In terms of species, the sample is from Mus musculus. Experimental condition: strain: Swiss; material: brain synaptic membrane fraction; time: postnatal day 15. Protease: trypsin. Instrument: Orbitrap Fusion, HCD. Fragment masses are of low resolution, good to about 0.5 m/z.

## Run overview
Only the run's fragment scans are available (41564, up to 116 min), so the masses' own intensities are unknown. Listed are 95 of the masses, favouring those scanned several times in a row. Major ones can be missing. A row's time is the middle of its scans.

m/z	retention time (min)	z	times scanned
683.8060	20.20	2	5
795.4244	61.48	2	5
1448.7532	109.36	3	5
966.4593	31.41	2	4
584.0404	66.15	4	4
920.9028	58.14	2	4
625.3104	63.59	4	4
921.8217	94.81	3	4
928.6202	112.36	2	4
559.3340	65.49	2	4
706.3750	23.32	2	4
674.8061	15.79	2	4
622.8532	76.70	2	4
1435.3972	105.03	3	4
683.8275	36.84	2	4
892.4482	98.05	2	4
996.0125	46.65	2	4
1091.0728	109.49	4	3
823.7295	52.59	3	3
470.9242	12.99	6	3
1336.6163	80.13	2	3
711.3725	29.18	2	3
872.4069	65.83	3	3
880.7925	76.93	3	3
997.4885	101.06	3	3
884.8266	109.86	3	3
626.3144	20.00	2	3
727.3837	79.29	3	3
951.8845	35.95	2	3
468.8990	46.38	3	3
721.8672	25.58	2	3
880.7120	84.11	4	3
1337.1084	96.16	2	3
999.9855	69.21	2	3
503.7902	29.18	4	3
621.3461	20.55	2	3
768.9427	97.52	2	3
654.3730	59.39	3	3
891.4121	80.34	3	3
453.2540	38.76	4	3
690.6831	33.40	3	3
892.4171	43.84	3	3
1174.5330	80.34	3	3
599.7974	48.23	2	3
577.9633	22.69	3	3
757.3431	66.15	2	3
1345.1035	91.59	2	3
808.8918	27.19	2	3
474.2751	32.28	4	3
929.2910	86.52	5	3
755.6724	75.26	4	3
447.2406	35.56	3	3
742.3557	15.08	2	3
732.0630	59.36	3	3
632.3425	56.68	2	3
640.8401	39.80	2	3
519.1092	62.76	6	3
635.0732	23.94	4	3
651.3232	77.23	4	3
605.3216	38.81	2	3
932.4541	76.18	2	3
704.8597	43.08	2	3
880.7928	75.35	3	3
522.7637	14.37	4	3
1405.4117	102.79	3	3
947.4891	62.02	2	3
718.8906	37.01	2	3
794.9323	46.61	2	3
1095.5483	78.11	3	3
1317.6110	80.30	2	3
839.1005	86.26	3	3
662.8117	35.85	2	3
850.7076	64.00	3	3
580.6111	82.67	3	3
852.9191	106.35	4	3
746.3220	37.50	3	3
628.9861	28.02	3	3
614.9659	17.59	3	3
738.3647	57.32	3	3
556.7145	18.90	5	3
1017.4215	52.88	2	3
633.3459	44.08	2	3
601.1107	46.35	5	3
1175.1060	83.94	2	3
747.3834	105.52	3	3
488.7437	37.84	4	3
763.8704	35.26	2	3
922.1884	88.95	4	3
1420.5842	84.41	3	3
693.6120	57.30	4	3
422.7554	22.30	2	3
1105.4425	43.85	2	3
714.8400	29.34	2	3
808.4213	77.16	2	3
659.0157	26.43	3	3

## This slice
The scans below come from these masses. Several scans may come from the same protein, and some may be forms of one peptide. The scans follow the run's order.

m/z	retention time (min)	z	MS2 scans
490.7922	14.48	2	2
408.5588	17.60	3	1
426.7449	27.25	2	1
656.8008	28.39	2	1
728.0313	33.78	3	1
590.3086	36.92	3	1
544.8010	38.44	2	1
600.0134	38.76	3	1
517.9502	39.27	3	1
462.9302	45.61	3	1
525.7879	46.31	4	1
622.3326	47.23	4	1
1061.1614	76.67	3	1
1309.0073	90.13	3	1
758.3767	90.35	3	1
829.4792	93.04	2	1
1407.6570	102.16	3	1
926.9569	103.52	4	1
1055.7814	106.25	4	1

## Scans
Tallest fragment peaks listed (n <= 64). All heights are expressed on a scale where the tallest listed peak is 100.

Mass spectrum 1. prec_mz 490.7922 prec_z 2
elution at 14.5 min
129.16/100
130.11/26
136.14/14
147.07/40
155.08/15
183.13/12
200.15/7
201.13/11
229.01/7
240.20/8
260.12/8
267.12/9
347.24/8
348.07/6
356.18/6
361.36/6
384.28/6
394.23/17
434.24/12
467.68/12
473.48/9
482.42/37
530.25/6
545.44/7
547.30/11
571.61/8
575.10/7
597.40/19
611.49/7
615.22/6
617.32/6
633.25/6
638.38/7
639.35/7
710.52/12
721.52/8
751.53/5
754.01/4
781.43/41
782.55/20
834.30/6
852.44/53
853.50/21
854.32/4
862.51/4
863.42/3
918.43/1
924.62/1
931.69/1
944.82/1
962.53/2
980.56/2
Likeliest peptide: KAALYSSIK
Estimated confidence: near certain, 99%
Lower-ranked matches: none found
Protein: Isoform 2 of PH and SEC7 domain-containing protein 1 (Psd, Q5DTT2-2)
Marked peaks: 129.16 = y1-H2O, 136.14 = imm(Y), 147.07 = y1, 183.13 = b2-NH3, 200.15 = b2, 260.12 = y2, 347.24 = y3, 384.28 = b4, 434.24 = y4, 530.25 = b5-NH3, 547.30 = b5, 597.40 = y5, 617.32 = b6-NH3, 710.52 = y6, 721.52 = b7, 781.43 = y7, 782.55 = y7 13C, 852.44 = y8, 853.50 = y8 13C

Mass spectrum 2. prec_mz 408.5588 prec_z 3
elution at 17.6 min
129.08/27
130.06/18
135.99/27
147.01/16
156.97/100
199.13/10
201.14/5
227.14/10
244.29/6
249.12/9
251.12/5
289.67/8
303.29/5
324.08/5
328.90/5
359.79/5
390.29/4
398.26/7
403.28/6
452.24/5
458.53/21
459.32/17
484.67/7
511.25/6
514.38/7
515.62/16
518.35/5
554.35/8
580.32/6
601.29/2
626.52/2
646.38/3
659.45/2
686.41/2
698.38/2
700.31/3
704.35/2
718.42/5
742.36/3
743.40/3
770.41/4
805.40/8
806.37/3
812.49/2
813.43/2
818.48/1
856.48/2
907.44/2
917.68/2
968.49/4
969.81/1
Likeliest peptide: AALYSSIKNEK
Estimated confidence: near certain, 99%
Lower-ranked matches: none found
Protein: Isoform 2 of PH and SEC7 domain-containing protein 1 (Psd, Q5DTT2-2)
Marked peaks: 129.08 = y1-H2O, 135.99 = imm(Y), 147.01 = y1, 359.79 = y6^2, 390.29 = y3, 403.28 = y7^2, 484.67 = y8^2, 518.35 = y4, 718.42 = y6, 805.40 = y7, 806.37 = y7 13C, 968.49 = y8

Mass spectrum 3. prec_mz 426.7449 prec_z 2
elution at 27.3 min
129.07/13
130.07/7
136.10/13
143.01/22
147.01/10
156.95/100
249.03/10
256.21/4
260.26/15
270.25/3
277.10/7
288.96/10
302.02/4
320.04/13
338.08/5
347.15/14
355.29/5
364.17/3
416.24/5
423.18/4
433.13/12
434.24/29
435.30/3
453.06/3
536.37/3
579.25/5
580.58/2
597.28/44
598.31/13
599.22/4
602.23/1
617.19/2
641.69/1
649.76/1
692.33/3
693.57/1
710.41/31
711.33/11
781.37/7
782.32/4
Compared with scan 1, the neutral mass is about 128.09 Da lighter. The peaks in common include scan 1's y1, y2, y3, y4, y5, y6 and y7. Moved by the same mass: scan 1's b4 to 256.21 (b3 here).
Likeliest peptide: AALYSSIK
Estimated confidence: near certain, 99%
Lower-ranked matches: none found
Protein: Isoform 2 of PH and SEC7 domain-containing protein 1 (Psd, Q5DTT2-2)
Marked peaks: 129.07 = y1-H2O, 136.10 = imm(Y), 143.01 = b2, 147.01 = y1, 256.21 = b3, 260.26 = y2, 347.15 = y3, 416.24 = y4-H2O, 434.24 = y4, 435.30 = y4 13C, 579.25 = y5-H2O, 597.28 = y5, 598.31 = y5 13C, 692.33 = y6-H2O, 710.41 = y6, 711.33 = y6 13C, 781.37 = y7, 782.32 = y7 13C

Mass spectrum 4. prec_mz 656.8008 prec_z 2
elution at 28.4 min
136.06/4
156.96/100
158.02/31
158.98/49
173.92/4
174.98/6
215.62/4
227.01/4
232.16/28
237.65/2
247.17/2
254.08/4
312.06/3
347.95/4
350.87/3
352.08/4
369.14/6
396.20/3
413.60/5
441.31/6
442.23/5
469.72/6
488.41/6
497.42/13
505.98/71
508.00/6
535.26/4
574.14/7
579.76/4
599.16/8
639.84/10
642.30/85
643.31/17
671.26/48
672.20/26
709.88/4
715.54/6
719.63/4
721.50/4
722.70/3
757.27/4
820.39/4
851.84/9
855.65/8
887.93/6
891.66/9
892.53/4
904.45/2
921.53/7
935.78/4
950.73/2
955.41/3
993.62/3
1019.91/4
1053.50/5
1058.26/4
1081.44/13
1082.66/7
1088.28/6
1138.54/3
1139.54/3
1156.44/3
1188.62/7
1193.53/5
Likeliest peptide: (ac)-MEPRDPSPEGR
Estimated confidence: near certain, 99%
Lower-ranked matches: none found
Protein: Diacylglycerol kinase zeta (Dgkz, Q80UP3)
Marked peaks: 156.96 = y1-H2O, 173.92 = b1, 174.98 = y1, 232.16 = y2, 505.98 = y9^2, 642.30 = y6, 643.31 = y6 13C, 671.26 = b5, 672.20 = b5 13C, 757.27 = y7, 1053.50 = a9, 1081.44 = b9, 1138.54 = b10

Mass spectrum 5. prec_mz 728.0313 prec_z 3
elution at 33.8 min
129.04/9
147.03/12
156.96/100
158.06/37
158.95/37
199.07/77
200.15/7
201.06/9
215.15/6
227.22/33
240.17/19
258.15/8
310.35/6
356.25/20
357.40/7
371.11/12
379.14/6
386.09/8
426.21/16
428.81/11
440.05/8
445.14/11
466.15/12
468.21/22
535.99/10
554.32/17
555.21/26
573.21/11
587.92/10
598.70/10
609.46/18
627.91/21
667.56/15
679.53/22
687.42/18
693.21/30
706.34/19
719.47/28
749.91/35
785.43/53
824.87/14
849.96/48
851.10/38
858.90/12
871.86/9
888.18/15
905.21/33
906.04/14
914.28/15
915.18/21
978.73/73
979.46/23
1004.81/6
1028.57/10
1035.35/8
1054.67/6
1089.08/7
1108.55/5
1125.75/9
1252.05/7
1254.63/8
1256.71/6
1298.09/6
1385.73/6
Likeliest peptide: LLEQEALMEQQDAKSPSHK
Estimated confidence: near certain, 99%
Lower-ranked matches: none found
Protein: Formin-like protein 2 (Fmnl2, A2APV2)
Marked peaks: 129.04 = y1-H2O, 147.03 = y1, 199.07 = a2, 227.22 = b2, 356.25 = b3, 357.40 = b3 13C, 371.11 = y3, 466.15 = b4-H2O, 468.21 = y4, 554.32 = y10-H2O^2, 555.21 = y5, 627.91 = y11^2, 679.53 = b18^3, 693.21 = y12^2, 749.91 = y13^2, 785.43 = y14^2, 849.96 = y15^2, 914.28 = y16^2, 978.73 = y17^2, 979.46 = y9-H2O, 1035.35 = y18^2, 1108.55 = y10-NH3, 1125.75 = y10, 1254.63 = y11, 1385.73 = y12

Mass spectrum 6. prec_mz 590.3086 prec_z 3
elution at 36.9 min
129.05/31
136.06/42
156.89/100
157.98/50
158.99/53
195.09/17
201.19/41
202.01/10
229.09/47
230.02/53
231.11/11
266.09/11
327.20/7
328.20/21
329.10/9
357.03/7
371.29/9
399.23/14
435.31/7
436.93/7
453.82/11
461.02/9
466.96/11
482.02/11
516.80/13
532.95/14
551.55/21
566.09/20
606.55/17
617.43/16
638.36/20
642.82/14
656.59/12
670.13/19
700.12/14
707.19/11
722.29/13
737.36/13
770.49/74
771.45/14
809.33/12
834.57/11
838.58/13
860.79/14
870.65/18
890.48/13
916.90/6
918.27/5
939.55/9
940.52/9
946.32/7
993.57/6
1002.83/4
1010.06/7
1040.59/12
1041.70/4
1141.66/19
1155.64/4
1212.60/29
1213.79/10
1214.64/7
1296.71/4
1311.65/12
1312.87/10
Likeliest peptide: TQPMVATTTTVAEKYK
Estimated confidence: near certain, 99%
Lower-ranked matches: none found
Protein: Methyl-CpG-binding protein 2 (Mecp2, Q9Z2D6)
Marked peaks: 129.05 = y1-H2O, 136.06 = imm(Y), 230.02 = b2, 327.20 = b3, 516.80 = b10^2, 566.09 = b11^2, 638.36 = y5, 656.59 = y12^2, 737.36 = y6, 770.49 = y14^2, 834.57 = y15^2, 838.58 = y7, 939.55 = y8, 1040.59 = y9, 1041.70 = y9 13C, 1141.66 = y10, 1212.60 = y11, 1213.79 = y11 13C, 1311.65 = y12

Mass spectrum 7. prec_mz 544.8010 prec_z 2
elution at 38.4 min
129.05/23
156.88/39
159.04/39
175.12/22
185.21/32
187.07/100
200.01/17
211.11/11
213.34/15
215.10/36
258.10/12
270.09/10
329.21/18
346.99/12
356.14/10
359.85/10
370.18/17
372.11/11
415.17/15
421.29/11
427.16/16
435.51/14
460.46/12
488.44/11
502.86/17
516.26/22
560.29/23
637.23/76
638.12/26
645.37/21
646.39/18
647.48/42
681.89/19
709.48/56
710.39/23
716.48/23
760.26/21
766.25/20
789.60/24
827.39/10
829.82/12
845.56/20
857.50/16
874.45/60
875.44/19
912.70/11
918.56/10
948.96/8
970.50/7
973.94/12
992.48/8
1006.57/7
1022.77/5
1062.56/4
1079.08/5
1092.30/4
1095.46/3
Likeliest peptide: TLNLSGNELK
Estimated confidence: very likely, 95%
Lower-ranked matches: none found
Protein: Nuclear RNA export factor 1 (Nxf1, Q99JX7)
Marked peaks: 129.05 = y1-H2O, 187.07 = a2, 215.10 = b2, 329.21 = b3, 560.29 = y5, 647.48 = y6, 760.26 = y7, 874.45 = y8, 875.44 = y8 13C, 970.50 = y9-NH3

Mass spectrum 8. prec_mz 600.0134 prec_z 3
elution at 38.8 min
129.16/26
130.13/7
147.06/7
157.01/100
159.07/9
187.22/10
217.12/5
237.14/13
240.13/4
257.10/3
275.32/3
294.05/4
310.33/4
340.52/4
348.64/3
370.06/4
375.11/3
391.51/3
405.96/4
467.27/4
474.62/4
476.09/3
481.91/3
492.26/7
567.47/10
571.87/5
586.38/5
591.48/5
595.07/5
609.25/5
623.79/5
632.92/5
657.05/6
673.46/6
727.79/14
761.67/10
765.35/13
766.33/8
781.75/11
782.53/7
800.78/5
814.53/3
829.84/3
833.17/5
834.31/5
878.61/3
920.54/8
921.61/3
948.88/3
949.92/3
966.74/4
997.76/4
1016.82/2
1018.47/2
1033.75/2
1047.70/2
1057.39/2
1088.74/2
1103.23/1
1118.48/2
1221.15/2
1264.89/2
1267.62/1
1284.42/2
Likeliest peptide: VHGSIDVGLSVMSIKKK
Estimated confidence: near certain, 99%
Lower-ranked matches: none found
Protein: Oxysterol-binding protein-related protein 6 (Osbpl6, Q8BXR9)
Marked peaks: 129.16 = y1-H2O or y2-H2O^2, 147.06 = y1, 237.14 = b2, 294.05 = b3, 609.25 = b6, 765.35 = b8, 766.33 = b8 13C, 781.75 = y15^2, 920.54 = y8, 921.61 = y8 13C

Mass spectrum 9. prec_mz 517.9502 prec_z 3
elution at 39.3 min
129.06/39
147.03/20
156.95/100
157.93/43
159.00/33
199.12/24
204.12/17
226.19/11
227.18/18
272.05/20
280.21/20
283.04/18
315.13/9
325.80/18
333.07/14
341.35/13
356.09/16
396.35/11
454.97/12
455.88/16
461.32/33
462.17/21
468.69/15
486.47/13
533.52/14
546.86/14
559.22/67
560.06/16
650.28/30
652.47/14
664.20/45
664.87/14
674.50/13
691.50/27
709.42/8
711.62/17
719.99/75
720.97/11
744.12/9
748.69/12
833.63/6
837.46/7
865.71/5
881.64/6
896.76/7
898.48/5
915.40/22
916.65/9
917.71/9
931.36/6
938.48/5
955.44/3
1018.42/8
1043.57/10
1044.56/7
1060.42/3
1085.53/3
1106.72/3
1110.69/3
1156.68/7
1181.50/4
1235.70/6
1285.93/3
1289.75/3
Likeliest peptide: IGPQLKELNPEEGK
Estimated confidence: near certain, 99%
Lower-ranked matches: none found
Protein: Microtubule-actin cross-linking factor 1, isoforms 1/2/3/4 (Macf1, Q9QXZ0)
Marked peaks: 129.06 = y1-H2O, 147.03 = y1, 204.12 = y2, 280.21 = y5^2, 315.13 = y3-H2O, 333.07 = y3, 461.32 = y12^3, 462.17 = y4, 559.22 = y5, 560.06 = y5 13C, 691.50 = y12^2, 719.99 = y13^2, 915.40 = y8, 1043.57 = y9, 1044.56 = y9 13C, 1156.68 = y10

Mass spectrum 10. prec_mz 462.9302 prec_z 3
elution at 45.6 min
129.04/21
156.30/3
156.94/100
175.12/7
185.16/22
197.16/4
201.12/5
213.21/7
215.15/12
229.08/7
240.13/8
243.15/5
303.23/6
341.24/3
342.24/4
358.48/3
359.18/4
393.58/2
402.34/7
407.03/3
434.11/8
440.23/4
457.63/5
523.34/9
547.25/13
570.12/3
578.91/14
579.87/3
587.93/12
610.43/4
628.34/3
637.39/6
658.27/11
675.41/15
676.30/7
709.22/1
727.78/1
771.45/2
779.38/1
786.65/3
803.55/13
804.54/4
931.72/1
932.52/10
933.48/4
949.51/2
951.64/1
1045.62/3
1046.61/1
Likeliest peptide: IVELEKQLMQR
Estimated confidence: near certain, 99%
Lower-ranked matches: none found
Protein: Formin-like protein 2 (Fmnl2, A2APV2)
Marked peaks: 175.12 = y1, 185.16 = a2, 213.21 = b2, 303.23 = y2, 342.24 = b3, 402.34 = y6^2, 434.11 = y3, 523.34 = y8^2, 547.25 = y4, 578.91 = y9-H2O^2, 587.93 = y9^2, 628.34 = y10-H2O^2, 637.39 = y10^2, 658.27 = y5-NH3, 675.41 = y5, 676.30 = y5 13C, 803.55 = y6, 804.54 = y6 13C, 932.52 = y7, 933.48 = y7 13C, 1045.62 = y8, 1046.61 = y8 13C

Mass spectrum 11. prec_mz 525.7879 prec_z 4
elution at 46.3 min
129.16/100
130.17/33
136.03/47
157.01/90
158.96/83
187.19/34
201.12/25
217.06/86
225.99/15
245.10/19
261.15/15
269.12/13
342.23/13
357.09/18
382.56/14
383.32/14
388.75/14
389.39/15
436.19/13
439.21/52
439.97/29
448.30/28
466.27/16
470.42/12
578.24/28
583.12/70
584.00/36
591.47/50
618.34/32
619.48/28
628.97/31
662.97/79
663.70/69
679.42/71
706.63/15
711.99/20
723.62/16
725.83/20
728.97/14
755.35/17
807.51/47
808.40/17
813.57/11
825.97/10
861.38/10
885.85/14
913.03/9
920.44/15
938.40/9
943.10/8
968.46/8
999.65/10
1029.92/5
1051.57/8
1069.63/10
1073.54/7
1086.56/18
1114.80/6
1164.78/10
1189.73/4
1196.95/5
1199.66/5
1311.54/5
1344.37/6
Likeliest peptide: LSEGEKEQISEQLRVLNK
Estimated confidence: near certain, 99%
Lower-ranked matches: none found
Protein: Microtubule-actin cross-linking factor 1, isoforms 1/2/3/4 (Macf1, Q9QXZ0)
Marked peaks: 129.16 = y1-H2O, 201.12 = b2, 261.15 = y2, 357.09 = y3-NH3 or y9-H2O^3, 591.47 = y15^3 or y10-H2O^2, 662.97 = y17^3, 728.97 = y12^2, 755.35 = b7-H2O, 885.85 = y15^2, 920.44 = b16^2, 968.46 = b17-H2O^2, 999.65 = y8, 1069.63 = y9-NH3, 1073.54 = a10, 1086.56 = y9, 1199.66 = y10

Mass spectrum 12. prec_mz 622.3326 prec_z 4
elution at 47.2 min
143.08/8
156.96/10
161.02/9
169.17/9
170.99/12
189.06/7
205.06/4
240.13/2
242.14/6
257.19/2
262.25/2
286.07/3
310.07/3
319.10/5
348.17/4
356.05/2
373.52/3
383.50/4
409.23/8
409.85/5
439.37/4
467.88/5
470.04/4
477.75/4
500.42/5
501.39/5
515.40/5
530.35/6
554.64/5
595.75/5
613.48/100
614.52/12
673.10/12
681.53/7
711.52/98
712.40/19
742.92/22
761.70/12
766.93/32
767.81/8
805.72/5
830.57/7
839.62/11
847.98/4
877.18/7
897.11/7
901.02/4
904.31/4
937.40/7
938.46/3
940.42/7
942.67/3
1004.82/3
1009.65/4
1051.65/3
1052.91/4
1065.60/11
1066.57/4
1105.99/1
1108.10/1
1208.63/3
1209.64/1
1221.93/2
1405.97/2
Likeliest peptide: STAPLHSDQQPVPEQLRIQVSR
Estimated confidence: near certain, 99%
Lower-ranked matches: none found
Protein: Diacylglycerol kinase zeta (Dgkz, Q80UP3)
Marked peaks: 156.96 = y1-H2O, 161.02 = a2, 170.99 = b2-H2O, 189.06 = b2, 242.14 = b3-H2O, 262.25 = y2, 500.42 = y8^2, 613.48 = y10^2, 673.10 = y17^3, 711.52 = y12^2, 766.93 = y20^3, 839.62 = y14^2, 897.11 = y15^2, 937.40 = b9, 938.46 = b9 13C, 940.42 = y16^2, 1065.60 = y18^2 or b10, 1208.63 = y10-NH3, 1209.64 = y10-NH3 13C

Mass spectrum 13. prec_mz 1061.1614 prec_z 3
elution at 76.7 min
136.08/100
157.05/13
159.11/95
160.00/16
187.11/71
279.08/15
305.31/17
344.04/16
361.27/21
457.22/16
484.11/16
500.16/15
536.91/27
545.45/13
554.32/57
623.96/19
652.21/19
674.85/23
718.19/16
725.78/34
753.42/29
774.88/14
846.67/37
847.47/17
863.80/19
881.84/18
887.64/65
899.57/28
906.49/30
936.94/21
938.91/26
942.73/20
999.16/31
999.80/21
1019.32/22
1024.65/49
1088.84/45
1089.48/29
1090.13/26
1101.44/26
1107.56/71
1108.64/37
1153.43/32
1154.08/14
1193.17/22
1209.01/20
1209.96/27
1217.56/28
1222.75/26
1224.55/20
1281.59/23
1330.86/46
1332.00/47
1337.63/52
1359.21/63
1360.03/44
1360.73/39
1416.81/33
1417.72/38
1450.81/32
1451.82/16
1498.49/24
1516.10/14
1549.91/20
Likeliest peptide: SVYDGPEQEEYSTFVIDDPQETYKTLK
Estimated confidence: near certain, 99%
Lower-ranked matches: none found
Protein: Ras GTPase-activating protein 3 (Rasa3, Q60790)
Marked peaks: 136.08 = imm(Y), 159.11 = a2, 187.11 = b2, 361.27 = y3, 554.32 = y9^2, 753.42 = y6, 887.64 = y22^3, 899.57 = y15^2, 906.49 = y23^3, 999.16 = y25^3, 1024.65 = y17^2, 1088.84 = y18^2, 1107.56 = y9, 1108.64 = y9 13C, 1153.43 = y19^2, 1217.56 = y20^2, 1222.75 = y10, 1330.86 = y22^2, 1337.63 = y11, 1359.21 = y23^2, 1416.81 = y24^2, 1450.81 = y12, 1451.82 = y12 13C, 1498.49 = y25^2, 1549.91 = y13

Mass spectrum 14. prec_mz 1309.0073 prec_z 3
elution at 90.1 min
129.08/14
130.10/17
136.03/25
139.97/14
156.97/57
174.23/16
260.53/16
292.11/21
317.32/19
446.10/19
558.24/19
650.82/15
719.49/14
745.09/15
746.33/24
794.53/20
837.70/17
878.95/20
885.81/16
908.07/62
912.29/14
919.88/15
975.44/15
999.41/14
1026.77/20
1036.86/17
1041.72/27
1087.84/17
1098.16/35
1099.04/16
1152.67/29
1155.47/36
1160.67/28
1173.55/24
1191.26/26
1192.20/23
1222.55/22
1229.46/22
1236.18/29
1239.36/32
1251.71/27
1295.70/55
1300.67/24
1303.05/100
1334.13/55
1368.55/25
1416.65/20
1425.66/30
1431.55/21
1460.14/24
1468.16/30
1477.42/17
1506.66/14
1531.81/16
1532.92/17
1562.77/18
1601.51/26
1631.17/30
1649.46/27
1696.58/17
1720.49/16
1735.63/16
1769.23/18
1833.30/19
Likeliest peptide: TASSSTEPSVSRQLLEPEPIPLSKEADSWEIIEGLK via the M+1 peak
Estimated confidence: likely, 70%
Lower-ranked matches: something else (long shot, 30%)
Protein: Oxysterol-binding protein-related protein 6 (Osbpl6, Q8BXR9), if the peptide is right
Marked peaks: 129.08 = y1-H2O, 130.10 = y1-NH3, 174.23 = b4^2, 317.32 = y3, 446.10 = y4, 837.70 = b16^2, 885.81 = b17^2, 908.07 = y16^2, 912.29 = y24^3, 999.41 = b19^2, 1087.84 = y29^3, 1160.67 = b22^2, 1173.55 = b12-NH3, 1222.55 = y33^3 or b34^3, 1251.71 = y34^3, 1300.67 = b13-H2O, 1303.05 = precursor-H2O^3, 1368.55 = b26^2, 1416.65 = b27-H2O^2, 1425.66 = b27^2, 1431.55 = b14, 1460.14 = b28-H2O^2, 1562.77 = b29^2, 1631.17 = y29^2, 1833.30 = y33^2 or b34^2

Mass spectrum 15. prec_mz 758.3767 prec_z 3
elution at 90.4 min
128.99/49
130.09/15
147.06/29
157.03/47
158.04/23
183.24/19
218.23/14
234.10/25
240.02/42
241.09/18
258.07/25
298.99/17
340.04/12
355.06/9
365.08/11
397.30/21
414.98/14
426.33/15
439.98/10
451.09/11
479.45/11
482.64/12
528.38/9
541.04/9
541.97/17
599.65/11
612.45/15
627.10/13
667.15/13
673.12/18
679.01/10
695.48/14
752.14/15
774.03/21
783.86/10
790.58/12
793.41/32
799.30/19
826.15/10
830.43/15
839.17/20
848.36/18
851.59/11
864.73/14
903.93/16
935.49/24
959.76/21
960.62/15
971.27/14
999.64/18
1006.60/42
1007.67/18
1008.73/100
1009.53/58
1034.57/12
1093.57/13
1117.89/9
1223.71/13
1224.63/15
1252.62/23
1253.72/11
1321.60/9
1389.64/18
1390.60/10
Likeliest peptide: EQPLEMGVHSMVAAPLSMFAK
Estimated confidence: near certain, 99%
Lower-ranked matches: none found
Protein: Transcription initiation factor TFIID subunit 2 (Taf2, B9EJX5)
Marked peaks: 128.99 = y1-H2O, 147.06 = y1, 183.24 = y3^2, 218.23 = y2, 240.02 = b2-H2O, 258.07 = b2, 355.06 = b3, 365.08 = y3, 397.30 = y7^2, 627.10 = y12^2, 695.48 = y13^2, 793.41 = y7, 839.17 = y16^2, 903.93 = y17^2, 935.49 = y9, 999.64 = y19-H2O^2, 1008.73 = y19^2, 1034.57 = y10, 1252.62 = y12, 1253.72 = y12 13C, 1321.60 = b12-NH3, 1389.64 = y13, 1390.60 = y13 13C

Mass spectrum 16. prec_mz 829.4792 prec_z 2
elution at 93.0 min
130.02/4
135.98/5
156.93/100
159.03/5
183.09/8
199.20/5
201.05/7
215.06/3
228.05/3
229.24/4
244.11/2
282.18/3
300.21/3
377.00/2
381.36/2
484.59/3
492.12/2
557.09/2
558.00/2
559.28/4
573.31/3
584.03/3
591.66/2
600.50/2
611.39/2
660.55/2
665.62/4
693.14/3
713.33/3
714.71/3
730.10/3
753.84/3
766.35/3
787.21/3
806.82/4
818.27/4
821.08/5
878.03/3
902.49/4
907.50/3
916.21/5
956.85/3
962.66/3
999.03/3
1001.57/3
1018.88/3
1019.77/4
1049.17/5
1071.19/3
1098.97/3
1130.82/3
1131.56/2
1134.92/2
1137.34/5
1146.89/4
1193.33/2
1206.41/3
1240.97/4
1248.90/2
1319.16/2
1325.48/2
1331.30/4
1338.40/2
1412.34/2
Likeliest peptide: no peptide assigned

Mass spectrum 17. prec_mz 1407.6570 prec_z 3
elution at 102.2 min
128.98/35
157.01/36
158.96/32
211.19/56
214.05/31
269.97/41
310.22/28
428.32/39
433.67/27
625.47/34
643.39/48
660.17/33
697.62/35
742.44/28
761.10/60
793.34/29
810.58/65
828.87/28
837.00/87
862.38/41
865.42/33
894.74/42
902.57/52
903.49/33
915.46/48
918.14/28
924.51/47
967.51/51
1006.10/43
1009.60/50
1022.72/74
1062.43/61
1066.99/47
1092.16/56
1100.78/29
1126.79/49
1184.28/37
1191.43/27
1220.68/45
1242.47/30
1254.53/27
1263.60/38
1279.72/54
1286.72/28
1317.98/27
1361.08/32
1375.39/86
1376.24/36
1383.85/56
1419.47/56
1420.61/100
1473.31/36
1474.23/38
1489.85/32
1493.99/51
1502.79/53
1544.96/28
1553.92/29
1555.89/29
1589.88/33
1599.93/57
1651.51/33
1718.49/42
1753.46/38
Likeliest peptide: unidentified

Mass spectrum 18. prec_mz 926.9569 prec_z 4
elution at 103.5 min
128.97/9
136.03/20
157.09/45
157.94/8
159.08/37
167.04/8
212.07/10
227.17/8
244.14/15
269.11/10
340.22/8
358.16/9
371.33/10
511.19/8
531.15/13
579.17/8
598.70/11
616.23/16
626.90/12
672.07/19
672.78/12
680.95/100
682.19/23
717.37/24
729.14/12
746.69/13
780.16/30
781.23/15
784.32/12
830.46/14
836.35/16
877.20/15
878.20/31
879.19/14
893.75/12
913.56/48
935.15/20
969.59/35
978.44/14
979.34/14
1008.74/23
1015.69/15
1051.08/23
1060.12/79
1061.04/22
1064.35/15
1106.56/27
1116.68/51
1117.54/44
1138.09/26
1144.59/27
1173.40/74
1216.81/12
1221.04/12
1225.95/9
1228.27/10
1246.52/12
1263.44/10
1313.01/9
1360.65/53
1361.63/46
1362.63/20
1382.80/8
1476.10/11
Likeliest peptide: KELKEGDIPEIEWWDSYIIPNGFDLTEENPK
Estimated confidence: near certain, 99%
Lower-ranked matches: none found
Protein: U4/U6 small nuclear ribonucleoprotein Prp3 (Prpf3, Q922U1)
Marked peaks: 136.03 = imm(Y), 159.08 = imm(W), 227.17 = y2-NH3, 244.14 = y2, 340.22 = y3-H2O, 358.16 = y3, 371.33 = b3, 616.23 = y5, 626.90 = b11^2, 680.95 = y12^2, 717.37 = y6, 830.46 = y7, 913.56 = b8, 935.15 = b15^2, 969.59 = b16-H2O^2, 978.44 = b16^2, 1051.08 = b17-H2O^2, 1060.12 = b17^2, 1116.68 = b18^2, 1173.40 = b19^2, 1246.52 = y11-NH3, 1263.44 = y11, 1360.65 = y12, 1361.63 = y12 13C

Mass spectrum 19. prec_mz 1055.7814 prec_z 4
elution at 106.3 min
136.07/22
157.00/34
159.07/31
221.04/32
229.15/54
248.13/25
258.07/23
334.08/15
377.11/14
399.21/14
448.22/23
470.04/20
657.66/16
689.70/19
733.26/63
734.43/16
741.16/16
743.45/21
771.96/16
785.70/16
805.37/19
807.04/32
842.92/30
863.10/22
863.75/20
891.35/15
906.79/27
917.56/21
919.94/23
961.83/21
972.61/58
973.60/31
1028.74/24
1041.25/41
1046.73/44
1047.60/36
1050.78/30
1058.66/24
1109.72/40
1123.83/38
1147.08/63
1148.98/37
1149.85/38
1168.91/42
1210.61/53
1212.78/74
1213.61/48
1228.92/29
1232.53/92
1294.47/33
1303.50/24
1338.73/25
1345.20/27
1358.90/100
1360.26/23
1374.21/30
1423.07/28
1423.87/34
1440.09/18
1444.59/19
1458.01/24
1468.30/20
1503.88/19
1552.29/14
Likeliest peptide: LISDTVGQRVDEIDAAIQRSQQYEQAADAELAWVAETK via the M+2 peak
Estimated confidence: very likely, 95%
Lower-ranked matches: none found
Protein: Microtubule-actin cross-linking factor 1, isoforms 1/2/3/4 (Macf1, Q9QXZ0)
Marked peaks: 136.07 = imm(Y), 159.07 = imm(W), 248.13 = y2, 377.11 = y3, 448.22 = y4, 657.66 = b12^2, 733.26 = y6, 734.43 = y6 13C, 807.04 = b15^2, 863.10 = b23^3, 917.56 = y8, 961.83 = y17^2, 972.61 = b26^3, 1041.25 = b19^2, 1046.73 = y9, 1047.60 = y9 13C, 1148.98 = b21^2, 1212.78 = b22^2, 1232.53 = y11, 1294.47 = b23^2, 1303.50 = y12, 1358.90 = b24^2, 1423.07 = b25^2, 1458.01 = b26^2

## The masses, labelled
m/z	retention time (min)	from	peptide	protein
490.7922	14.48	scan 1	KAALYSSIK	Psd
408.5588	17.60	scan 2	AALYSSIKNEK	Psd
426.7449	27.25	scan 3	AALYSSIK	Psd
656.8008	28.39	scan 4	(ac)-MEPRDPSPEGR	Dgkz
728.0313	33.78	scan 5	LLEQEALMEQQDAKSPSHK	Fmnl2
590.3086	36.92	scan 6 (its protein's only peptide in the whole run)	TQPMVATTTTVAEKYK	Mecp2 (rests on one peptide)
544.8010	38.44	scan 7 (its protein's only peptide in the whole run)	TLNLSGNELK	Nxf1 (rests on one peptide)
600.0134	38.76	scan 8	VHGSIDVGLSVMSIKKK	Osbpl6
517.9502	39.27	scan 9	IGPQLKELNPEEGK	Macf1
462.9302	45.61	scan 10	IVELEKQLMQR	Fmnl2
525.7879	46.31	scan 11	LSEGEKEQISEQLRVLNK	Macf1
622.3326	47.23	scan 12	STAPLHSDQQPVPEQLRIQVSR	Dgkz
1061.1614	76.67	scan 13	SVYDGPEQEEYSTFVIDDPQETYKTLK	Rasa3
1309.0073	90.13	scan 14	TASSSTEPSVSRQLLEPEPIPLSKEADSWEIIEGLK via the M+1 peak (uncertain)	Osbpl6, if the peptide is right
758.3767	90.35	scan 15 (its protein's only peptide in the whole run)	EQPLEMGVHSMVAAPLSMFAK	Taf2 (rests on one peptide)
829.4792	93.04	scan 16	unassigned	-
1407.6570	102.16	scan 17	unassigned	-
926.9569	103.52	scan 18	KELKEGDIPEIEWWDSYIIPNGFDLTEENPK	Prpf3
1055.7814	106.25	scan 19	LISDTVGQRVDEIDAAIQRSQQYEQAADAELAWVAETK via the M+2 peak	Macf1

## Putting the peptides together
- Scans 1, 2 and 3: 3 peptides of Isoform 2 of PH and SEC7 domain-containing protein 1 (Psd, Q5DTT2-2). These scans cover residues 65-76 of its 393 residues.
- Scans 4 and 12: 2 peptides of Diacylglycerol kinase zeta (Dgkz, Q80UP3). These scans cover residues 1-11 and 630-651 of its 929 residues.
- Scans 5 and 10: 2 peptides of Formin-like protein 2 (Fmnl2, A2APV2). These scans cover residues 420-430 and 1001-1019 of its 1086 residues.
- Scans 9, 11 and 19: 3 peptides of Microtubule-actin cross-linking factor 1, isoforms 1/2/3/4 (Macf1, Q9QXZ0). These scans cover residues 1499-1516, 5613-5650 and 5802-5815 of its 7354 residues.